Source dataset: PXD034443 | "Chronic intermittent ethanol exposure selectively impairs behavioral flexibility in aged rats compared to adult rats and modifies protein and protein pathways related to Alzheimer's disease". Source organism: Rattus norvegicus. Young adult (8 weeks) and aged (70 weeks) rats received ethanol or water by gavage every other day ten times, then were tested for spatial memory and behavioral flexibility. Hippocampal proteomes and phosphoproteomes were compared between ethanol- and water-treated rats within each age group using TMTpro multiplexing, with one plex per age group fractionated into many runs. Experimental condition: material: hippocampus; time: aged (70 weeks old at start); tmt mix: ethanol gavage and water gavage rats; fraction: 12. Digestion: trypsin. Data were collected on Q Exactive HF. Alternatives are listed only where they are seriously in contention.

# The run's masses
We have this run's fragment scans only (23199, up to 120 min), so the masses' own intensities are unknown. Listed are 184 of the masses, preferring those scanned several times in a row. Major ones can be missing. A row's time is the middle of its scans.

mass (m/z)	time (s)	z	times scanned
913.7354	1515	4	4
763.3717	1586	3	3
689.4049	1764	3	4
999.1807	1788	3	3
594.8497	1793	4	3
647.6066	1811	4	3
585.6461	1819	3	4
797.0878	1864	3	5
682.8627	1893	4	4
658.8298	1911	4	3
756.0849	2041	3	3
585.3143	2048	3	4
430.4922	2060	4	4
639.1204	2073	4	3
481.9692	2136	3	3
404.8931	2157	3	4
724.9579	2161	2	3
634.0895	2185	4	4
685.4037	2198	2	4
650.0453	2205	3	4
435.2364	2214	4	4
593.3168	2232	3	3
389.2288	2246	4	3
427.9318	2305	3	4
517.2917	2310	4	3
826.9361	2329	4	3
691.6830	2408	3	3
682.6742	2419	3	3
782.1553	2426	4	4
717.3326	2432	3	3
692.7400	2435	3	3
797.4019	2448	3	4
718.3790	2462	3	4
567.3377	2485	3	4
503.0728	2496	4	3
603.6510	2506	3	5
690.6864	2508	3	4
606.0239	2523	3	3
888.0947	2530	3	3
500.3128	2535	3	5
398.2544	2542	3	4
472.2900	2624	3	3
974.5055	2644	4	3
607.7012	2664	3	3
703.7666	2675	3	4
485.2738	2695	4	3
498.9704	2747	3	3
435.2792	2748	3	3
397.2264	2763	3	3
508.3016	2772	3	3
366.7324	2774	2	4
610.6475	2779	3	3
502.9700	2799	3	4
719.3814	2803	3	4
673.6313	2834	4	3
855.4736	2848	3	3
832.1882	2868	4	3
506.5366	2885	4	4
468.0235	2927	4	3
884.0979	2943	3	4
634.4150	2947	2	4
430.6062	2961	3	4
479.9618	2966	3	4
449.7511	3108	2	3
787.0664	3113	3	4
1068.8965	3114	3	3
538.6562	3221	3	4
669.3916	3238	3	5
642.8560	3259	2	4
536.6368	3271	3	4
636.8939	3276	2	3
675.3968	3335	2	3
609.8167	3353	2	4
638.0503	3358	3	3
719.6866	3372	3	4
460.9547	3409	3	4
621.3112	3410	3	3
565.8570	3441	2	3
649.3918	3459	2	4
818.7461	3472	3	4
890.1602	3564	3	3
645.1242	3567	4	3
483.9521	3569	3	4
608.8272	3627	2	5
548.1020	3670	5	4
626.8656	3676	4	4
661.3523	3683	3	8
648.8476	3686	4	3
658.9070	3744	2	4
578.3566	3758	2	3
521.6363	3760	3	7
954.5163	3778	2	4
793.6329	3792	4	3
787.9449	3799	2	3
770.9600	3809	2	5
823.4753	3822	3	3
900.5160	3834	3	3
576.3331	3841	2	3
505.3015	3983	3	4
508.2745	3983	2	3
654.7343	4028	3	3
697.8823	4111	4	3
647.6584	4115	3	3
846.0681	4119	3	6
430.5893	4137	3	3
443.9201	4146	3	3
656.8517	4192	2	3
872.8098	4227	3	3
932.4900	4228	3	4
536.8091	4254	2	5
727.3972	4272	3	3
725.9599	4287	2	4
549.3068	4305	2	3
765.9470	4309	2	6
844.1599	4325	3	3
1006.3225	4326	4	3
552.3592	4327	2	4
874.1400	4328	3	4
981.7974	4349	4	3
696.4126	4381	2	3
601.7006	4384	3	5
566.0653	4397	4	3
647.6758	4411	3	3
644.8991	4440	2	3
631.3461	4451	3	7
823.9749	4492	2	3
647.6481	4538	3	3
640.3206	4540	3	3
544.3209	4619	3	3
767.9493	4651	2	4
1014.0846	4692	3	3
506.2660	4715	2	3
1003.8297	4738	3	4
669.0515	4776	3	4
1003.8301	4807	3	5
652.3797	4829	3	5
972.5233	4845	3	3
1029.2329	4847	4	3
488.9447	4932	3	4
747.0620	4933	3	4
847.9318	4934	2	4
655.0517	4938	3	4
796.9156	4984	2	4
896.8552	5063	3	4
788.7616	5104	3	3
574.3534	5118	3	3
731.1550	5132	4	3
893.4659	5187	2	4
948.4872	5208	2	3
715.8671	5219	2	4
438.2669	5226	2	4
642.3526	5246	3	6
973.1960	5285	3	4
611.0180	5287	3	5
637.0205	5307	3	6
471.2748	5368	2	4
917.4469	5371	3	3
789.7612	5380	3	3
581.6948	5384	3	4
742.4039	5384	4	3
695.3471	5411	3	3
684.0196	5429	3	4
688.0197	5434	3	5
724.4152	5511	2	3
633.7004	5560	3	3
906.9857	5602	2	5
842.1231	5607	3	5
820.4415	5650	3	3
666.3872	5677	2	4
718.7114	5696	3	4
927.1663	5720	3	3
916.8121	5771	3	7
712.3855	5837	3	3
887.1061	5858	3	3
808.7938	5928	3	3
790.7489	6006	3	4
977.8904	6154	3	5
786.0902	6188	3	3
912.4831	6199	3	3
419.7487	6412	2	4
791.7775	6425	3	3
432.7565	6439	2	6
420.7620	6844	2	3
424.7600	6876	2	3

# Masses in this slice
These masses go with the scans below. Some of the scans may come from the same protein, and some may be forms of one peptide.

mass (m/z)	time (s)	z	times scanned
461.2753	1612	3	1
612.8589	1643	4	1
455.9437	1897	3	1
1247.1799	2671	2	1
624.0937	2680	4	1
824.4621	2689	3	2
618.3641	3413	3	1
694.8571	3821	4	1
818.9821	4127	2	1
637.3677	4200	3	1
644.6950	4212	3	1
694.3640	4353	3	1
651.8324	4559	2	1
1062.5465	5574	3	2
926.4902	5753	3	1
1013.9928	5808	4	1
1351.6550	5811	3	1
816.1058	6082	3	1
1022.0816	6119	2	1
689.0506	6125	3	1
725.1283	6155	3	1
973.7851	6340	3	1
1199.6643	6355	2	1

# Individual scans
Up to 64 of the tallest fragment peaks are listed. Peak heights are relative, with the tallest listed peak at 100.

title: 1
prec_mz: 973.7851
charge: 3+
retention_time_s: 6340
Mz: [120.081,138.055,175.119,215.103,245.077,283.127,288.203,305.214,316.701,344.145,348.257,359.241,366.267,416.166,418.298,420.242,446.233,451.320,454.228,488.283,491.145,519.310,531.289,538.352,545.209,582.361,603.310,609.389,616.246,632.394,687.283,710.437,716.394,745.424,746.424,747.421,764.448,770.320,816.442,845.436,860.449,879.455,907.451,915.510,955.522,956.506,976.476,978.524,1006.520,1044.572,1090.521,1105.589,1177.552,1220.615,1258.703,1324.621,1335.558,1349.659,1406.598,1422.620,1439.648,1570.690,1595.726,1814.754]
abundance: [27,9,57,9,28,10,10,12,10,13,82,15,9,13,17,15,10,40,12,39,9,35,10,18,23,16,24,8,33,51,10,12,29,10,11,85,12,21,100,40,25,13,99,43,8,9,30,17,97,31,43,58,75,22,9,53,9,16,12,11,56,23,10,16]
ID: [TMTpro]-DVLDC[Carbamidomethyl]VVDEMDFSNMELDEALR (0.99)
Protein: IQ motif and SEC7 domain-containing protein 3 (Iqsec3, Q76M68)
Peaks accounted for: 120.081 imm F, 175.119 y1, 215.103 internal VD, 245.077 internal DE, 288.203 y2, 305.214 cleaved tag, 344.145 internal VDE, 359.241 y3, 420.242 b1, 488.283 y4, 491.145 internal DEMD, 519.310 b2, 603.310 y5, 632.394 b3, 716.394 y6, 747.421 b4, 845.436 y7, 879.455 a5, 907.451 b5, 976.476 y8, 978.524 a6, 1006.520 b6, 1090.521 y9, 1105.589 b7, 1177.552 y10, 1220.615 b8, 1324.621 y11, 1349.659 b9, 1422.620 y12-17, 1439.648 y12, 1570.690 y13, 1595.726 b11, 1814.754 y15

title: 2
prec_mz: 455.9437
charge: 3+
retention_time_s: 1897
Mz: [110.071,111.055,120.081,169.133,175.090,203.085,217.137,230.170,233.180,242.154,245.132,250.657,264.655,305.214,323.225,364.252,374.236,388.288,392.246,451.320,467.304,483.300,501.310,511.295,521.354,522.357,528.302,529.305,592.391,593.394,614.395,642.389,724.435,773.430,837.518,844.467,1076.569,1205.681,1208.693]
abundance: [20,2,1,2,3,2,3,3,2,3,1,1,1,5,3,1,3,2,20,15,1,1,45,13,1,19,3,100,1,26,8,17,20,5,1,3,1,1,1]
ID: [TMTpro]-SHIMAAK[TMTpro] (0.99)
Protein: T-complex protein 1 subunit epsilon (Cct5, Q68FQ0)
Peaks accounted for: 110.071 imm H, 175.090 internal MA-28, 203.085 internal MA, 217.137 internal IM-28, 245.132 internal IM, 305.214 cleaved tag, 364.252 a1, 392.246 b1, 451.320 y1, 501.310 a2, 511.295 b2-18, 522.357 y2, 529.305 b2, 593.394 y3, 614.395 a3, 642.389 b3, 724.435 y4, 773.430 b4, 837.518 y5, 844.467 b5

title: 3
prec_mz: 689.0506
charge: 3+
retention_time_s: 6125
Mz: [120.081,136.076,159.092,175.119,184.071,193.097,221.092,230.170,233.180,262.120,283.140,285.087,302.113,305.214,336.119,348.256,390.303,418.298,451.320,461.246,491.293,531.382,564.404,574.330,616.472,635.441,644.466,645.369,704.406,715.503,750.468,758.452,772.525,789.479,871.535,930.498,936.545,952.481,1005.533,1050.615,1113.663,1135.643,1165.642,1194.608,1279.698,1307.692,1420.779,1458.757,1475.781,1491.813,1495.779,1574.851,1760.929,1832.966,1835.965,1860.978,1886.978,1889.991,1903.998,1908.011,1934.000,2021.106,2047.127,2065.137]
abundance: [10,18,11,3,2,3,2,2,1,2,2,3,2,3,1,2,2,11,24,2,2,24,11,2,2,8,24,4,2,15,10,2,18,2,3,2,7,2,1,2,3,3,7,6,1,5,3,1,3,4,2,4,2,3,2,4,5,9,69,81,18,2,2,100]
ID: [TMTpro]-WVGGPEIELIAIATGGR, carrying a sodium ion in place of a proton (+21.982 Da) at an undetermined site (0.40) or another sequence or form (0.60)
Protein: T-complex protein 1 subunit epsilon (Cct5, Q68FQ0), if the peptide is right
Peaks accounted for: 159.092 imm W, 175.119 y1, 305.214 cleaved tag, 461.246 y5, 491.293 b1, 574.330 y6, 645.369 y7, 704.406 b4, 758.452 y8, 871.535 y9, 930.498 b6, 1005.533 y10-17, 1135.643 y11, 1194.608 b8, 1279.698 a9, 1307.692 b9, 1420.779 b10, 1458.757 y15-17, 1475.781 y15, 1491.813 b11, 1574.851 y16, 2065.137 prec

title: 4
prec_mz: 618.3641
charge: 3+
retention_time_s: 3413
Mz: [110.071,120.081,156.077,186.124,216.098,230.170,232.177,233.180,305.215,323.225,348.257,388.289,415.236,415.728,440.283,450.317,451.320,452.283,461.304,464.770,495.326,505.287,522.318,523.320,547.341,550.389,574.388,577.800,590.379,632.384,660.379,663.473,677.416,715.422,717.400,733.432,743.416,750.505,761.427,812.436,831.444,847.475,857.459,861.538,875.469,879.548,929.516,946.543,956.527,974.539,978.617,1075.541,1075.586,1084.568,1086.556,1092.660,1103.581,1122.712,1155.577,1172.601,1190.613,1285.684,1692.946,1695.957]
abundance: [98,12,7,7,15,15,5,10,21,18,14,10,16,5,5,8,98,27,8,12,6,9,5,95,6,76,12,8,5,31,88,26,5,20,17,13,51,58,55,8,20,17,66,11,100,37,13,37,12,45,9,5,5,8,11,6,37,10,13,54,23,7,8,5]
ID: [TMTpro]-FAHTNVESLVK[TMTpro] (0.99)
Protein: Protein disulfide-isomerase A3 (Pdia3, P11598)
Peaks accounted for: 110.071 imm H, 120.081 imm F, 216.098 internal TN, 305.215 cleaved tag, 451.320 y1, 452.283 b1, 495.326 a2, 523.320 b2, 550.389 y2, 632.384 a3, 660.379 b3, 663.473 y3, 733.432 a4, 743.416 b4-18, 750.505 y4, 761.427 b4, 847.475 a5, 857.459 b5-18, 861.538 y5-18, 875.469 b5, 879.548 y5, 946.543 a6, 956.527 b6-18, 974.539 b6, 978.617 y6, 1075.586 a7, 1086.556 b7-17, 1092.660 y7, 1103.581 b7, 1172.601 b8-18, 1190.613 b8, 1285.684 b9-18

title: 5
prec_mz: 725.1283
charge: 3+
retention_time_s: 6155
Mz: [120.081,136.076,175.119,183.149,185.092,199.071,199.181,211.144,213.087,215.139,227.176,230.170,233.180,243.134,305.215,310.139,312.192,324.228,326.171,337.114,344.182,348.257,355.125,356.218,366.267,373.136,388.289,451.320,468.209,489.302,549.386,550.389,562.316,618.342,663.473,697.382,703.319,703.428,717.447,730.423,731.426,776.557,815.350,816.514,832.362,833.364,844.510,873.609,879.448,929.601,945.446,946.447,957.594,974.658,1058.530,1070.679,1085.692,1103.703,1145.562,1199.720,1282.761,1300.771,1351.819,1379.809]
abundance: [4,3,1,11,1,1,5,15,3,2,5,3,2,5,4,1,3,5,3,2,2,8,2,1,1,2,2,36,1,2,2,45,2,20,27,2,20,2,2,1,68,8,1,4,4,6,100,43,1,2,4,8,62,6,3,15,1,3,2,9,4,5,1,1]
ID: [TMTpro]-PSELLLLETPLIVK[TMTpro] (0.99)
Protein: AT hook containing transcription factor 1 (Ahctf1, A0A0G2K160)
Peaks accounted for: 183.149 internal PL-28, 199.181 internal LL-28, 211.144 internal PL, 215.139 internal EL-28, 227.176 internal LL, 243.134 internal EL, 305.215 cleaved tag, 312.192 internal TPL, 324.228 internal PLI, 326.171 internal LET-18, 344.182 internal LET, 356.218 internal ELL, 451.320 y1, 489.302 b2, 550.389 y2, 618.342 b3, 663.473 y3, 703.428 a4, 731.426 b4, 776.557 y4, 816.514 a5, 844.510 b5, 873.609 y5, 929.601 a6, 957.594 b6, 974.658 y6, 1070.679 b7, 1085.692 y7-18, 1103.703 y7, 1199.720 b8, 1282.761 b9-18, 1300.771 b9, 1379.809 b10-18

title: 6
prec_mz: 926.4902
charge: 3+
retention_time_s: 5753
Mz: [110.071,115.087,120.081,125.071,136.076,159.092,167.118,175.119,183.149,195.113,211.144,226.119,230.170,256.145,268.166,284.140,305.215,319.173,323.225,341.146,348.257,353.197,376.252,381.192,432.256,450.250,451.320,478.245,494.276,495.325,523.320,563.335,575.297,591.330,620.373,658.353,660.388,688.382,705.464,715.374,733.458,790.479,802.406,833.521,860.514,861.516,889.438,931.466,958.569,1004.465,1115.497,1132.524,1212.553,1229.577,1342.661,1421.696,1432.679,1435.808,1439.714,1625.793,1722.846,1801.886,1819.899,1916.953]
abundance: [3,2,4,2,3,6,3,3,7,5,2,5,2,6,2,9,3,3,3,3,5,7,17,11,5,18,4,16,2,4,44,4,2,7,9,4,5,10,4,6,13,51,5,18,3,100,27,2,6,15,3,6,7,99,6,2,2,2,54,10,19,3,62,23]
ID: [TMTpro]-AFPLGAPPPWPIPQDSSGPELGSR (0.99)
Protein: Golgi reassembly-stacking protein 1 (Gorasp1, O35254)
Peaks accounted for: 120.081 imm F, 159.092 imm W, 167.118 internal PP-28, 175.119 y1, 183.149 internal PL-28, 195.113 internal PP, 211.144 internal PL, 226.119 internal PQ, 256.145 internal PW-28, 268.166 internal PLG, 284.140 internal PW, 305.215 cleaved tag, 319.173 y3, 341.146 internal PQD, 348.257 a1, 376.252 b1, 381.192 internal PPW, 432.256 y4, 478.245 internal PPPW, 494.276 internal PWPI, 495.325 a2, 523.320 b2, 575.297 internal PPPWP, 591.330 internal PPWPI, 620.373 b3, 658.353 y6, 688.382 internal PPPWPI, 705.464 a4, 715.374 y7, 733.458 b4, 790.479 b5, 802.406 y8, 833.521 a6, 861.516 b6, 889.438 y9, 958.569 b7, 1004.465 y10, 1115.497 y11-17, 1132.524 y11, 1212.553 y12-17, 1229.577 y12, 1342.661 y13, 1421.696 y14-18, 1435.808 b11, 1439.714 y14, 1625.793 y15, 1722.846 y16, 1801.886 y17-18, 1819.899 y17, 1916.953 y18

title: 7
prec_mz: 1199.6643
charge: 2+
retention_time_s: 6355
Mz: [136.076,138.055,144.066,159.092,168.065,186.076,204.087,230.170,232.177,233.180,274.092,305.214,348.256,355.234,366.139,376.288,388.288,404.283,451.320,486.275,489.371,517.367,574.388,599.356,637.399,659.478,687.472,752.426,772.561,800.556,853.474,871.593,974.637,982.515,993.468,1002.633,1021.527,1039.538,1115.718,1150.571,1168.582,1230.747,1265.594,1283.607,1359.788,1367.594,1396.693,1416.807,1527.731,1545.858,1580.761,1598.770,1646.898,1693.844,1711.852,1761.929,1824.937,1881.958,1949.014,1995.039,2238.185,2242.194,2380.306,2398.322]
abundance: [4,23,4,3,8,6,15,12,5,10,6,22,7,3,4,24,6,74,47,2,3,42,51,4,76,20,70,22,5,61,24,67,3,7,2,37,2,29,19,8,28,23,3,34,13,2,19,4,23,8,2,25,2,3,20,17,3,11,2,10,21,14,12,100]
ID: [TMTpro]-VLGILAMIDEGETDWK[TMTpro] (0.99)
Protein: inorganic diphosphatase (Ppa1, Q499R7)
Peaks accounted for: 159.092 imm W, 305.214 cleaved tag, 355.234 internal GILA, 376.288 a1, 404.283 b1, 451.320 y1, 489.371 a2, 517.367 b2, 574.388 b3, 637.399 y2, 659.478 a4, 687.472 b4, 752.426 y3, 772.561 a5, 800.556 b5, 853.474 y4, 871.593 b6, 974.637 a7, 982.515 y5, 1002.633 b7, 1021.527 y6-18, 1039.538 y6, 1115.718 b8, 1150.571 y7-18, 1168.582 y7, 1230.747 b9, 1265.594 y8-18, 1283.607 y8, 1359.788 b10, 1396.693 y9, 1416.807 b11, 1527.731 y10, 1545.858 b12, 1580.761 y11-18, 1598.770 y11, 1646.898 b13, 1693.844 y12-18, 1711.852 y12, 1761.929 b14, 1824.937 y13, 1881.958 y14, 1995.039 y15, 2398.322 prec

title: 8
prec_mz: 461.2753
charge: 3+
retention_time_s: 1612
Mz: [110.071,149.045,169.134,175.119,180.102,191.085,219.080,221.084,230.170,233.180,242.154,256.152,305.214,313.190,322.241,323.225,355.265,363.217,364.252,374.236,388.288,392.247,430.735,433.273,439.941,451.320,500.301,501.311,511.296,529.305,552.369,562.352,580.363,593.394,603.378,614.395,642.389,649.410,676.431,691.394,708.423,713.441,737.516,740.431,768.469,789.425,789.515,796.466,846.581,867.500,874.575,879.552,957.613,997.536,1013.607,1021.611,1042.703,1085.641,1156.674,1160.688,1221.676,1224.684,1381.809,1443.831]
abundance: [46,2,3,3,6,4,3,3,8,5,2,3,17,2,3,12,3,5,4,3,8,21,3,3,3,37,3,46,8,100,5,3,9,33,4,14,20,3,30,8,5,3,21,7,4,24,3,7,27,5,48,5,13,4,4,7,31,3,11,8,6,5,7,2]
Compared with scan 2, the neutral mass is about 15.99 Da heavier. Recurring here: that scan's b1, b2, b3, y1 and y3. Shifted by that mass: that scan's b4 to 789.425, y4 to 740.431.
ID: [TMTpro]-SHIM[Oxidation]AAK[TMTpro] (0.99)
Protein: T-complex protein 1 subunit epsilon (Cct5, Q68FQ0)
Peaks accounted for: 110.071 imm H, 191.085 internal M[Oxidation]A-28, 219.080 internal M[Oxidation]A, 256.152 b2-18(2+), 305.214 cleaved tag, 364.252 a1, 392.247 b1, 430.735 b5(2+), 439.941 prec-64(3+), 451.320 y1, 501.311 a2, 511.296 b2-18, 529.305 b2, 593.394 y3, 614.395 a3, 642.389 b3, 676.431 y4-64, 740.431 y4, 789.425 b4, 789.515 y5-64, 796.466 b5-64, 867.500 b6-64, 1381.809 prec

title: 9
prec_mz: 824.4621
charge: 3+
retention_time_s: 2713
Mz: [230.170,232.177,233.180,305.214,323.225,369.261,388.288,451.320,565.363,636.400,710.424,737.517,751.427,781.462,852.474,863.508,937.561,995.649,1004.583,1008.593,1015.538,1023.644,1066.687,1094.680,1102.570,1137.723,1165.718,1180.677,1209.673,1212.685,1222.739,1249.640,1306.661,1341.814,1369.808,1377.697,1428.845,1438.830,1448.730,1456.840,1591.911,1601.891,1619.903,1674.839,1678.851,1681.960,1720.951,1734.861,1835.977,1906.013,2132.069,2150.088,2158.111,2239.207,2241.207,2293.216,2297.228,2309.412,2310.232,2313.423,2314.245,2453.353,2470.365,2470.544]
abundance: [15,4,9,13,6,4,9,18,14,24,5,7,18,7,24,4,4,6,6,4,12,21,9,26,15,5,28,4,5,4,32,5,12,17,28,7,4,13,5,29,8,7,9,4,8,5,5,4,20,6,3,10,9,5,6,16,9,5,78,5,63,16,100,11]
ID: [TMTpro]-K[TMTpro]TGQAAGFSYTDANK[TMTpro] (0.99)
Protein: Cytochrome c, somatic (Cycs, P62898)
Peaks accounted for: 305.214 cleaved tag, 369.261 b1(2+), 451.320 y1, 565.363 y2, 636.400 y3, 737.517 b1, 751.427 y4, 852.474 y5, 995.649 a4, 1015.538 y6, 1023.644 b4, 1066.687 a5, 1094.680 b5, 1102.570 y7, 1137.723 a6, 1165.718 b6, 1222.739 b7, 1249.640 y8, 1306.661 y9, 1341.814 a8, 1369.808 b8, 1377.697 y10, 1428.845 a9, 1438.830 b9-18, 1448.730 y11, 1456.840 b9, 1591.911 a10, 1601.891 b10-18, 1619.903 b10, 1720.951 b11, 1734.861 y14, 1835.977 b12

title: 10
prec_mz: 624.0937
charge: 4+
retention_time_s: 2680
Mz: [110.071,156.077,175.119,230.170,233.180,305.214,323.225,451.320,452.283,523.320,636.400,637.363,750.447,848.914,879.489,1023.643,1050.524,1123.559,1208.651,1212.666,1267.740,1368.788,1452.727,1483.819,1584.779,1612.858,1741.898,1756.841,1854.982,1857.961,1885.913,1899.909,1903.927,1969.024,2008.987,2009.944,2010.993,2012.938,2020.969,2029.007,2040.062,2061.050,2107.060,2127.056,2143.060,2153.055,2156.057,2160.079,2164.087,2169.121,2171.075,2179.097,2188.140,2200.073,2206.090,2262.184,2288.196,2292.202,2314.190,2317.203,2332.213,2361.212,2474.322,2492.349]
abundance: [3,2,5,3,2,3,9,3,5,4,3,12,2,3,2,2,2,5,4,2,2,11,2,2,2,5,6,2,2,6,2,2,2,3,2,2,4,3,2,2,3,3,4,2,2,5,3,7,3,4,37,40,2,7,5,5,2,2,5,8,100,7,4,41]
ID: unknown

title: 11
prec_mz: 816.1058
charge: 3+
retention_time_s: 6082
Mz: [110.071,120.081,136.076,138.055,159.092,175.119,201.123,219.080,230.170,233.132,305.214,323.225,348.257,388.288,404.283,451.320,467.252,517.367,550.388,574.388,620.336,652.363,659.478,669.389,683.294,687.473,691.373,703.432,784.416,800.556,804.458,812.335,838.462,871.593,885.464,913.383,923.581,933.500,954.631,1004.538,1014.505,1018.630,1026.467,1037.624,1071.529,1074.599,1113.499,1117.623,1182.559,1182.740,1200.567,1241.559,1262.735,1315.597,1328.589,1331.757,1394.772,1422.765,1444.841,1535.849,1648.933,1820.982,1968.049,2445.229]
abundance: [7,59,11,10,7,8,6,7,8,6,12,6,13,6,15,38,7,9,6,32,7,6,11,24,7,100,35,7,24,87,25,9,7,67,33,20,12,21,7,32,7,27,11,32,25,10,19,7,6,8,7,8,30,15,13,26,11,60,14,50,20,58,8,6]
Relative to scan 7, the neutral mass is about 47.98 Da heavier. Recurring here: that scan's b1, b2, b3, b4, b5, b6 and y1.
ID: [TMTpro]-VLGILAM[Oxidation]IDEGETDW[Dioxidation]K[TMTpro] (0.90)
Protein: inorganic diphosphatase (Ppa1, Q499R7)
Peaks accounted for: 159.092 imm W, 219.080 internal AM[Oxidation], 305.214 cleaved tag, 404.283 b1, 451.320 y1, 517.367 b2, 574.388 b3, 652.363 y2-17, 659.478 a4, 669.389 y2, 687.473 b4, 784.416 y3, 800.556 b5, 871.593 b6, 885.464 y4, 954.631 b7-64, 1014.505 y5, 1018.630 b7, 1071.529 y6, 1182.559 y7-18, 1182.740 b9-64, 1200.567 y7, 1315.597 y8

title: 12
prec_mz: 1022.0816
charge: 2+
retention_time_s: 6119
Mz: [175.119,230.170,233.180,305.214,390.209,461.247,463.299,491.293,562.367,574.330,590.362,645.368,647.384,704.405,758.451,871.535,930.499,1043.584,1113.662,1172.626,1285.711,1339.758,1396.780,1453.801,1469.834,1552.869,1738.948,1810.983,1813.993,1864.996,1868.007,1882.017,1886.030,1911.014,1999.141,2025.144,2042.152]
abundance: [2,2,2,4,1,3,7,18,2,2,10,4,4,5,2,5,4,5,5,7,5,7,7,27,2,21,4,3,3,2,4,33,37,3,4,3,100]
ID: [TMTpro]-WVGGPEIELIAIATGGR (0.99)
Protein: T-complex protein 1 subunit epsilon (Cct5, Q68FQ0)
Peaks accounted for: 175.119 y1, 305.214 cleaved tag, 390.209 y4, 461.247 y5, 463.299 a1, 491.293 b1, 562.367 a2, 574.330 y6, 590.362 b2, 645.368 y7, 647.384 b3, 704.405 b4, 758.451 y8, 871.535 y9, 930.499 b6, 1043.584 b7, 1113.662 y11, 1172.626 b8, 1285.711 b9, 1339.758 y13, 1396.780 y14, 1453.801 y15, 1469.834 b11, 1552.869 y16

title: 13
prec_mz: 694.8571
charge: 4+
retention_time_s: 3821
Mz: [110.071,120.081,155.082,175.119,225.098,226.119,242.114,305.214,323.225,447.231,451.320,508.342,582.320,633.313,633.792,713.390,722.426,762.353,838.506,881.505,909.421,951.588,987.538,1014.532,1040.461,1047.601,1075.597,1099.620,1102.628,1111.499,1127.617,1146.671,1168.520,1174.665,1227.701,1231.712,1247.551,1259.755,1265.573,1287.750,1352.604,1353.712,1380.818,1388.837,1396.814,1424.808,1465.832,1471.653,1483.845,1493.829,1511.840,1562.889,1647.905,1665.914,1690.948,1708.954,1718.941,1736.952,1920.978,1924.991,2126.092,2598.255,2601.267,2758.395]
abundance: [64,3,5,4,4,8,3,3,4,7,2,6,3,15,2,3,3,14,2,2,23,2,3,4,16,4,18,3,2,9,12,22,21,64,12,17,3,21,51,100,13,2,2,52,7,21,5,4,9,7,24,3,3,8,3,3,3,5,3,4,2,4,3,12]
ID: [TMTpro]-NFRPAGGAVLHSPGAMFEWGSQR (0.99)
Protein: Protein rogdi homolog (Rogdi, Q4V7D2)
Peaks accounted for: 110.071 imm H, 120.081 imm F, 155.082 internal PG, 175.119 y1, 225.098 internal HS, 226.119 internal PAG, 242.114 internal SPG, 305.214 cleaved tag, 447.231 y4, 633.313 y5, 722.426 b3, 762.353 y6, 909.421 y7, 987.538 b7-17, 1040.461 y8, 1047.601 a8, 1075.597 b8, 1111.499 y9, 1146.671 a9, 1168.520 y10, 1174.665 b9, 1247.551 y11-18, 1259.755 a10, 1265.573 y11, 1287.750 b10, 1352.604 y12, 1396.814 a11, 1424.808 b11, 1471.653 y13-18, 1483.845 a12, 1493.829 b12-18, 1511.840 b12, 1647.905 b14-18, 1665.914 b14, 1708.954 a15, 1718.941 b15-18, 1736.952 b15, 2126.092 b18-18

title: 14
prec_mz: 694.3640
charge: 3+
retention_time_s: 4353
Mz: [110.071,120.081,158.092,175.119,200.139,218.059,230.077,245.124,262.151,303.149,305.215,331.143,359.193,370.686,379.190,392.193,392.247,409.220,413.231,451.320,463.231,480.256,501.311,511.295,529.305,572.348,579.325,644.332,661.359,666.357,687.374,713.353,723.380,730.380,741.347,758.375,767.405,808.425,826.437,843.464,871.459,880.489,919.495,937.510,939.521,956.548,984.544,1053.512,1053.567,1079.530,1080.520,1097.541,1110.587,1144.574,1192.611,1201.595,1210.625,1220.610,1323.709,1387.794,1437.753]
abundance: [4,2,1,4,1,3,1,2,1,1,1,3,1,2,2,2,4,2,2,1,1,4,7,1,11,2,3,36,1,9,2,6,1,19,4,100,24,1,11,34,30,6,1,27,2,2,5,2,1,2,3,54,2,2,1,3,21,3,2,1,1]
ID: [TMTpro]-SHDNIIC[Carbamidomethyl]GITSVAFSR (0.99)
Protein: Guanine nucleotide-binding protein G(I)/G(S)/G(T) subunit beta-2 (Gnb2, P54313)
Peaks accounted for: 110.071 imm H, 120.081 imm F, 158.092 y1-17, 175.119 y1, 218.059 internal C[Carbamidomethyl]G, 230.077 internal DN, 245.124 y2-17, 262.151 y2, 305.215 cleaved tag, 331.143 internal IC[Carbamidomethyl]G, 359.193 internal GITS, 370.686 b4-18(2+), 392.193 y3-17, 392.247 b1, 409.220 y3, 463.231 y4-17, 480.256 y4, 501.311 a2, 511.295 b2-18, 529.305 b2, 579.325 y5, 644.332 b3, 666.357 y6, 730.380 a4, 741.347 b4-17, 758.375 b4, 767.405 y7, 843.464 a5, 871.459 b5, 880.489 y8, 919.495 y9-18, 937.510 y9, 956.548 a6, 984.544 b6, 1079.530 y10-18, 1080.520 y10-17, 1097.541 y10, 1144.574 b7, 1192.611 y11-18, 1201.595 b8, 1210.625 y11, 1323.709 y12, 1437.753 y13

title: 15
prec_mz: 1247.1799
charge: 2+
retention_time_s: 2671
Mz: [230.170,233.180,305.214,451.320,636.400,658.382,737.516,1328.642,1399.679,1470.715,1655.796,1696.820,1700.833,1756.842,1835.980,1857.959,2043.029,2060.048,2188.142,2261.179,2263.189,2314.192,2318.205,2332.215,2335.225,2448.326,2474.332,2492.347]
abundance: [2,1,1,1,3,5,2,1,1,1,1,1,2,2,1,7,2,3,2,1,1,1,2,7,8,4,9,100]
ID: [TMTpro]-K[TMTpro]TGQAAGFSYTDANK[TMTpro] and a sodium ion in place of a proton (+21.982 Da), position not fixed by the fragments (0.40) or another sequence or form (0.60)
Protein: Cytochrome c, somatic (Cycs, P62898), if the peptide is right
Peaks accounted for: 305.214 cleaved tag, 451.320 y1, 636.400 y3, 737.516 b1, 1328.642 y9, 1399.679 y10, 1470.715 y11, 1655.796 y13, 1756.842 y14, 1857.959 b12, 2043.029 b14

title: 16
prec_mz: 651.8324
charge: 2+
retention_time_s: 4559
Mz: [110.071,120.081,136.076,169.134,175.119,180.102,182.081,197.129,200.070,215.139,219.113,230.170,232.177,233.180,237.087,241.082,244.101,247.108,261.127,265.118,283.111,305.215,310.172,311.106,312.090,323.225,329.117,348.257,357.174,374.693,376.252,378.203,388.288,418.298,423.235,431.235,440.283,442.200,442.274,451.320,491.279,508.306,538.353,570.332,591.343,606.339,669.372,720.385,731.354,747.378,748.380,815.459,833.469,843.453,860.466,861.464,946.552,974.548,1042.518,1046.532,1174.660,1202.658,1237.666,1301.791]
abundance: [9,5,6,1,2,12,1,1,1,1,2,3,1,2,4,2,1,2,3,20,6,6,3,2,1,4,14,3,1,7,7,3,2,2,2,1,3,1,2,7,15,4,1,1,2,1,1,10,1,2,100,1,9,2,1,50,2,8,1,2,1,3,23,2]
ID: [TMTpro]-ADQELLM[Oxidation]Y (0.99)
Protein: Guanine nucleotide-binding protein G(I)/G(S)/G(T) subunit beta-2 (Gnb2, P54313)
Peaks accounted for: 136.076 imm Y, 182.081 y1, 261.127 internal LM[Oxidation], 265.118 y2-64, 305.215 cleaved tag, 311.106 y2-18, 329.117 y2, 348.257 a1, 376.252 b1, 378.203 y3-64, 442.200 y3, 491.279 b2, 591.343 a3, 720.385 a4, 731.354 b4-17, 748.380 b4, 833.469 a5, 843.453 b5-18, 861.464 b5, 946.552 a6, 974.548 b6

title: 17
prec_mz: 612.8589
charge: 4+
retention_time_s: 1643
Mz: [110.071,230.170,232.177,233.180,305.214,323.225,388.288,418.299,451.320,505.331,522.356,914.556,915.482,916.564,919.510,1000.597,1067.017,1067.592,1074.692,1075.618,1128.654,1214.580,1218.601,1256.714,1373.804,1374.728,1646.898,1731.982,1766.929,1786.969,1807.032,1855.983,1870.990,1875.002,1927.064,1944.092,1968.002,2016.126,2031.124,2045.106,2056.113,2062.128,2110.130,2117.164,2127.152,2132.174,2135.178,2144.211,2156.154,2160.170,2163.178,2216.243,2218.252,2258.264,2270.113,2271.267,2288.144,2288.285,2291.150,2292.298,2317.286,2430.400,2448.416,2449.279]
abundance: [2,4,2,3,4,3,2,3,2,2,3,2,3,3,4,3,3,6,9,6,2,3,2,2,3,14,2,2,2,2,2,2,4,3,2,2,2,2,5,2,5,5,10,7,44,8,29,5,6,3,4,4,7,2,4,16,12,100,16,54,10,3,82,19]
ID: [TMTpro]-LSHK[TMTpro]PSDRPNGEAK[TMTpro] (0.90)
Protein: Metabotropic glutamate receptor 7 (Grm7, P35400)
Peaks accounted for: 110.071 imm H, 305.214 cleaved tag, 418.299 b1, 451.320 y1, 505.331 b2, 522.356 y2, 919.510 y6, 1074.692 b4, 1075.618 y7, 1373.804 b7, 1374.728 y10, 1807.032 y11, 1927.064 b12, 1944.092 y12, 2031.124 y13, 2448.416 prec

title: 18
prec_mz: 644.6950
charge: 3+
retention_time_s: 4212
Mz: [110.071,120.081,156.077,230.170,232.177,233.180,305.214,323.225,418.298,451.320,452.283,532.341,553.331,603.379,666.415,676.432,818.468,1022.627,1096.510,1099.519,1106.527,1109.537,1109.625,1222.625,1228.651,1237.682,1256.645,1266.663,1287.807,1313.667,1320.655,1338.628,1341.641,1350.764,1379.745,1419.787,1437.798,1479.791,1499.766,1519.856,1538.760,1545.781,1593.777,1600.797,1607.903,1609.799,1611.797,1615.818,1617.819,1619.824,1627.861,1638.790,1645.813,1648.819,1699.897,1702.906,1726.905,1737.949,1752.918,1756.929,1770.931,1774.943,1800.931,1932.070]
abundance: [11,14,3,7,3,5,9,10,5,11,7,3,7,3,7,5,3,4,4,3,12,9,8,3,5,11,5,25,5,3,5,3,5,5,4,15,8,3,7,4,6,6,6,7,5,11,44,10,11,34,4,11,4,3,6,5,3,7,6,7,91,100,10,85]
ID: [TMTpro]-FTLPGPSTEGPAK[TMTpro] and a sodium ion in place of a proton (+21.982 Da), position not fixed by the fragments (0.40) or another sequence or form (0.60)
Protein: Protein rogdi homolog (Rogdi, Q4V7D2), if the peptide is right
Peaks accounted for: 120.081 imm F, 305.214 cleaved tag, 451.320 y1, 452.283 b1, 553.331 b2, 666.415 b3, 676.432 y4, 1228.651 a9, 1256.645 b9, 1266.663 y10, 1313.667 b10, 1379.745 y11, 1932.070 prec

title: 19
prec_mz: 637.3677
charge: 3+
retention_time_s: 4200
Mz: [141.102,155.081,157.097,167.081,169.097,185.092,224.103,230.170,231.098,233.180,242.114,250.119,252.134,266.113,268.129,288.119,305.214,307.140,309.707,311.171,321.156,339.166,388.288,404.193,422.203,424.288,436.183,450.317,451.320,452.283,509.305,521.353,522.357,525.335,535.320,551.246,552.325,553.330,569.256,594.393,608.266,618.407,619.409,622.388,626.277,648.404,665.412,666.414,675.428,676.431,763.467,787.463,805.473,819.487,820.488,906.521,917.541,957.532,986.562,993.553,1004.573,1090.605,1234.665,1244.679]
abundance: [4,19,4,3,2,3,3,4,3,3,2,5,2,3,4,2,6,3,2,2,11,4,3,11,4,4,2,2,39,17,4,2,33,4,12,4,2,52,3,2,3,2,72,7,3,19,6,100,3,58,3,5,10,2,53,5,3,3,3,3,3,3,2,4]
ID: [TMTpro]-FTLPGPSTEGPAK[TMTpro] (0.99)
Protein: Protein rogdi homolog (Rogdi, Q4V7D2)
Peaks accounted for: 141.102 internal PA-28, 155.081 internal PG, 157.097 internal PS-28, 167.081 internal PS-18, 169.097 internal PA, 185.092 internal PS, 224.103 internal GPS-18, 231.098 internal TE, 242.114 internal GPS, 252.134 internal PGP, 288.119 internal TEG, 305.214 cleaved tag, 339.166 internal PGPS, 424.288 a1, 451.320 y1, 452.283 b1, 522.357 y2, 525.335 a2, 535.320 b2-18, 553.330 b2, 569.256 internal PGPSTE, 619.409 y3, 648.404 b3-18, 666.414 b3, 676.431 y4, 763.467 b4, 787.463 y5-18, 805.473 y5, 820.488 b5, 906.521 y6, 917.541 b6, 986.562 b7-18, 993.553 y7, 1004.573 b7, 1090.605 y8, 1234.665 b9, 1244.679 y10

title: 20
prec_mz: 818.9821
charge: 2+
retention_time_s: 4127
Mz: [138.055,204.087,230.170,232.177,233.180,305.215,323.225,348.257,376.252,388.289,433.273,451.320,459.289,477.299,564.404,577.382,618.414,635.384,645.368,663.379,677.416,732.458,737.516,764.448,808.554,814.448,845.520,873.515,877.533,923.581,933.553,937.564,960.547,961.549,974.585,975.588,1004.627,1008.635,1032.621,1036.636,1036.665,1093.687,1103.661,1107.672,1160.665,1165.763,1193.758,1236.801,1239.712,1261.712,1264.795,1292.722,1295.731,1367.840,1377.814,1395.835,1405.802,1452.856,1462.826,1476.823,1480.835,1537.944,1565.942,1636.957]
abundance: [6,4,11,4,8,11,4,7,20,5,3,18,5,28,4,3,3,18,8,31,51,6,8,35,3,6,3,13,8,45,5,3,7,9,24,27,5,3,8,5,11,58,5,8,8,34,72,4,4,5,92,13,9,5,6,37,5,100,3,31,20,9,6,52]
ID: [TMTpro]-ATWPLSPEK[TMTpro] (0.99)
Protein: RUS family member 1 (Rusf1, Q499P8)
Peaks accounted for: 305.215 cleaved tag, 348.257 a1, 376.252 b1, 451.320 y1, 459.289 b2-18, 477.299 b2, 635.384 a3, 645.368 b3-18, 663.379 b3, 677.416 y3, 764.448 y4, 845.520 a5, 873.515 b5, 877.533 y5, 960.547 b6, 974.585 y6, 975.588 y6 M+1, 1160.665 y7, 1261.712 y8, 1636.957 prec

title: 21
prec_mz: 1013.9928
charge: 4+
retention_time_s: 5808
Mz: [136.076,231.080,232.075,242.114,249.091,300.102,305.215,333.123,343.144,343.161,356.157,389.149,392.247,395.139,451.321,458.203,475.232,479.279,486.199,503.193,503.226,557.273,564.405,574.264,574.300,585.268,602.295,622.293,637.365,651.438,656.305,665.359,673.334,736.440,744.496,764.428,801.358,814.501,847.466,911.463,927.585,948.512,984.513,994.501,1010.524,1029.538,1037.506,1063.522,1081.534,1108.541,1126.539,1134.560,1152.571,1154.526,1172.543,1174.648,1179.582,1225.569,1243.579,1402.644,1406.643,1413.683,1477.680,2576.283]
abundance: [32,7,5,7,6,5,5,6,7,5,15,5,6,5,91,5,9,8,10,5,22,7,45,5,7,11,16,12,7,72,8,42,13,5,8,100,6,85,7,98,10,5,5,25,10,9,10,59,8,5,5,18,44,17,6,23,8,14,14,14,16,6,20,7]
ID: [TMTpro]-SSWVM[Oxidation]TC[Carbamidomethyl]AYAPSGNFVAC[Carbamidomethyl]GGLDNIC[Carbamidomethyl]SIYSLK[TMTpro] (0.99)
Protein: Guanine nucleotide-binding protein G(I)/G(S)/G(T) subunit beta-2 (Gnb2, P54313)
Peaks accounted for: 136.076 imm Y, 231.080 internal M[Oxidation]T-18, 232.075 internal C[Carbamidomethyl]A, 242.114 internal PSG, 249.091 internal M[Oxidation]T, 305.215 cleaved tag, 333.123 internal TC[Carbamidomethyl]A, 343.161 internal LDN, 356.157 internal PSGN, 392.247 b1, 395.139 internal C[Carbamidomethyl]AY, 451.321 y1, 479.279 b2, 503.193 internal DNIC[Carbamidomethyl], 503.226 internal PSGNF, 564.405 y2, 602.295 internal PSGNFV, 637.365 a3, 651.438 y3, 665.359 b3, 764.428 b4, 814.501 y4, 847.466 b5-64, 911.463 b5, 927.585 y5, 948.512 b6-64, 994.501 b6-18, 1108.541 b7-64, 1154.526 b7-18, 1172.543 b7, 1174.648 y7, 1179.582 b8-64, 1225.569 b8-18, 1243.579 b8, 1406.643 b9, 1413.683 b10-64, 1477.680 b10, 2576.283 y21

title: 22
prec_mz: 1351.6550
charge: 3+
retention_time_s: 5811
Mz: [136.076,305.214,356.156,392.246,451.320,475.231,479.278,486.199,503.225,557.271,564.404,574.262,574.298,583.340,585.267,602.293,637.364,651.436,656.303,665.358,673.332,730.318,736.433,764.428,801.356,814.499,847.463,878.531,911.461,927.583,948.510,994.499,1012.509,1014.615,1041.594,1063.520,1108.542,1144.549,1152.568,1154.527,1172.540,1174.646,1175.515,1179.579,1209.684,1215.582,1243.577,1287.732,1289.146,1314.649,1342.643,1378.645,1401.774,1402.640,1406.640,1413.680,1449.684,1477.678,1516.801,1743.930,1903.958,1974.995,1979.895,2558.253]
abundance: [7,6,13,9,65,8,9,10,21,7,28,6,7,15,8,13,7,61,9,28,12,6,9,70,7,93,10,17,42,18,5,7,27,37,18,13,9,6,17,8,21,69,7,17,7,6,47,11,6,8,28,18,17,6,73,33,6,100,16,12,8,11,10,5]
The same neutral mass as scan 21, in a different charge state and at about the same time. The peaks in common include scan 21's b9, b10, y1, y2, y3, y4, y5 and y7.
ID: [TMTpro]-SSWVM[Oxidation]TC[Carbamidomethyl]AYAPSGNFVAC[Carbamidomethyl]GGLDNIC[Carbamidomethyl]SIYSLK[TMTpro] (0.99)
Protein: Guanine nucleotide-binding protein G(I)/G(S)/G(T) subunit beta-2 (Gnb2, P54313)
Peaks accounted for: 136.076 imm Y, 305.214 cleaved tag, 356.156 internal PSGN, 392.246 b1, 451.320 y1, 479.278 b2, 503.225 internal PSGNF, 564.404 y2, 602.293 internal PSGNFV, 637.364 a3, 651.436 y3, 665.358 b3, 736.433 a4, 764.428 b4, 814.499 y4, 847.463 b5-64, 911.461 b5, 927.583 y5, 948.510 b6-64, 994.499 b6-18, 1012.509 b6, 1014.615 y6, 1108.542 b7-64, 1144.549 a7, 1154.527 b7-18, 1172.540 b7, 1174.646 y7, 1179.579 b8-64, 1215.582 a8, 1243.577 b8, 1287.732 y8, 1342.643 b9-64, 1378.645 a9, 1401.774 y9, 1406.640 b9, 1413.680 b10-64, 1449.684 a10, 1477.678 b10, 1516.801 y10, 1743.930 y13, 1903.958 y14, 1974.995 y15, 1979.895 b15, 2558.253 y21-18

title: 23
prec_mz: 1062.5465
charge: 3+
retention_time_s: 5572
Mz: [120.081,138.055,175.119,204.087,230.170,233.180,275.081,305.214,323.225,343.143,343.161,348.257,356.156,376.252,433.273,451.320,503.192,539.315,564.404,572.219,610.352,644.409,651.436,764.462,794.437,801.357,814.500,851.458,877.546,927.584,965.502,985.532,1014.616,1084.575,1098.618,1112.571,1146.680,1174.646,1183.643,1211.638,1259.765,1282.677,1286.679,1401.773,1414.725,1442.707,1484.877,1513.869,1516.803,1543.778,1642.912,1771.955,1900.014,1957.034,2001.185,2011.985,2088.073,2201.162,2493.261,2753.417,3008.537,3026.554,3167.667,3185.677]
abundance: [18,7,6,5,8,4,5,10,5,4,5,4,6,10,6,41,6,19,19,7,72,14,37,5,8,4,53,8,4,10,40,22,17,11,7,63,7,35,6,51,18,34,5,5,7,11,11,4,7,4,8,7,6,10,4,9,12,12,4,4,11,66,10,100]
Against scan 21, the neutral mass is about 867.32 Da lighter. Shared peaks include that scan's y1, y2, y3, y4, y5 and y7. Moved by the same mass: scan 21's b8 to 376.252 (b1 here), b9 to 539.315 (b2 here), b10 to 610.352 (b3 here).
ID: [TMTpro]-AYAPSGNFVAC[Carbamidomethyl]GGLDNIC[Carbamidomethyl]SIYSLK[TMTpro] (0.99)
Protein: Guanine nucleotide-binding protein G(I)/G(S)/G(T) subunit beta-2 (Gnb2, P54313)
Peaks accounted for: 120.081 imm F, 275.081 internal C[Carbamidomethyl]GG, 305.214 cleaved tag, 343.161 internal LDN, 348.257 a1, 356.156 internal PSGN, 376.252 b1, 451.320 y1, 503.192 internal DNIC[Carbamidomethyl], 539.315 b2, 564.404 y2, 610.352 b3, 651.436 y3, 794.437 b5, 814.500 y4, 851.458 b6, 927.584 y5, 965.502 b7, 1014.616 y6, 1084.575 a8, 1112.571 b8, 1174.646 y7, 1183.643 a9, 1211.638 b9, 1282.677 b10, 1401.773 y9, 1442.707 b11, 1516.803 y10, 2011.985 b17

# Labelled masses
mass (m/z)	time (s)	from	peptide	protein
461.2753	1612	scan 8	[TMTpro]-SHIM[Oxidation]AAK[TMTpro]	Cct5
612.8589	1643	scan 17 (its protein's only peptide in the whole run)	[TMTpro]-LSHK[TMTpro]PSDRPNGEAK[TMTpro]	Grm7 (rests on one peptide)
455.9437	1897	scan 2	[TMTpro]-SHIMAAK[TMTpro]	Cct5
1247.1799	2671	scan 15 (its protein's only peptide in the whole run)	[TMTpro]-K[TMTpro]TGQAAGFSYTDANK[TMTpro] and a sodium ion in place of a proton (+21.982 Da), position not fixed by the fragments (only a guess)	Cycs, if the peptide is right (rests on one peptide)
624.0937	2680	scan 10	unknown	-
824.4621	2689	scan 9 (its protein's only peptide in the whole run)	[TMTpro]-K[TMTpro]TGQAAGFSYTDANK[TMTpro]	Cycs (rests on one peptide)
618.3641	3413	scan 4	[TMTpro]-FAHTNVESLVK[TMTpro]	Pdia3
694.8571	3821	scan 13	[TMTpro]-NFRPAGGAVLHSPGAMFEWGSQR	Rogdi
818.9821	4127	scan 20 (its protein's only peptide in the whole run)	[TMTpro]-ATWPLSPEK[TMTpro]	Rusf1 (rests on one peptide)
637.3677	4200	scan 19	[TMTpro]-FTLPGPSTEGPAK[TMTpro]	Rogdi
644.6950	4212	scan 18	[TMTpro]-FTLPGPSTEGPAK[TMTpro] with a sodium ion in place of a proton (+21.982 Da); the site is not settled (only a guess)	Rogdi, if the peptide is right
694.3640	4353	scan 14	[TMTpro]-SHDNIIC[Carbamidomethyl]GITSVAFSR	Gnb2
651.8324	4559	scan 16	[TMTpro]-ADQELLM[Oxidation]Y	Gnb2
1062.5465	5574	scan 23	[TMTpro]-AYAPSGNFVAC[Carbamidomethyl]GGLDNIC[Carbamidomethyl]SIYSLK[TMTpro]	Gnb2
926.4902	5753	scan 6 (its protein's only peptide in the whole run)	[TMTpro]-AFPLGAPPPWPIPQDSSGPELGSR	Gorasp1 (rests on one peptide)
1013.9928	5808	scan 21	[TMTpro]-SSWVM[Oxidation]TC[Carbamidomethyl]AYAPSGNFVAC[Carbamidomethyl]GGLDNIC[Carbamidomethyl]SIYSLK[TMTpro]	Gnb2
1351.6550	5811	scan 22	[TMTpro]-SSWVM[Oxidation]TC[Carbamidomethyl]AYAPSGNFVAC[Carbamidomethyl]GGLDNIC[Carbamidomethyl]SIYSLK[TMTpro]	Gnb2
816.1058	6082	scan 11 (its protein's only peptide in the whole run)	[TMTpro]-VLGILAM[Oxidation]IDEGETDW[Dioxidation]K[TMTpro]	Ppa1 (rests on one peptide)
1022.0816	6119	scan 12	[TMTpro]-WVGGPEIELIAIATGGR	Cct5
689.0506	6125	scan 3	[TMTpro]-WVGGPEIELIAIATGGR with a sodium ion in place of a proton (+21.982 Da) (unlocalised) (only a guess)	Cct5, if the peptide is right
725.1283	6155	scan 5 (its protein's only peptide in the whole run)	[TMTpro]-PSELLLLETPLIVK[TMTpro]	Ahctf1 (rests on one peptide)
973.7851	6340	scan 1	[TMTpro]-DVLDC[Carbamidomethyl]VVDEMDFSNMELDEALR	Iqsec3
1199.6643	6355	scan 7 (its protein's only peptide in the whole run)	[TMTpro]-VLGILAMIDEGETDWK[TMTpro]	Ppa1 (rests on one peptide)

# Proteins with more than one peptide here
- Scans 2, 8 and 12: 2 peptides of T-complex protein 1 subunit epsilon (Cct5, Q68FQ0). These scans cover residues 36-42 and 324-340 of its 541 residues. Scan 3 may belong here too.
- Scans 13 and 19: 2 peptides of Protein rogdi homolog (Rogdi, Q4V7D2). These scans cover residues 45-57 and 216-238 of its 287 residues. Scan 18 may belong here too.
- Scans 14, 16, 21, 22 and 23: 4 peptides of Guanine nucleotide-binding protein G(I)/G(S)/G(T) subunit beta-2 (Gnb2, P54313). These scans cover residues 97-127 and 257-280 of its 340 residues.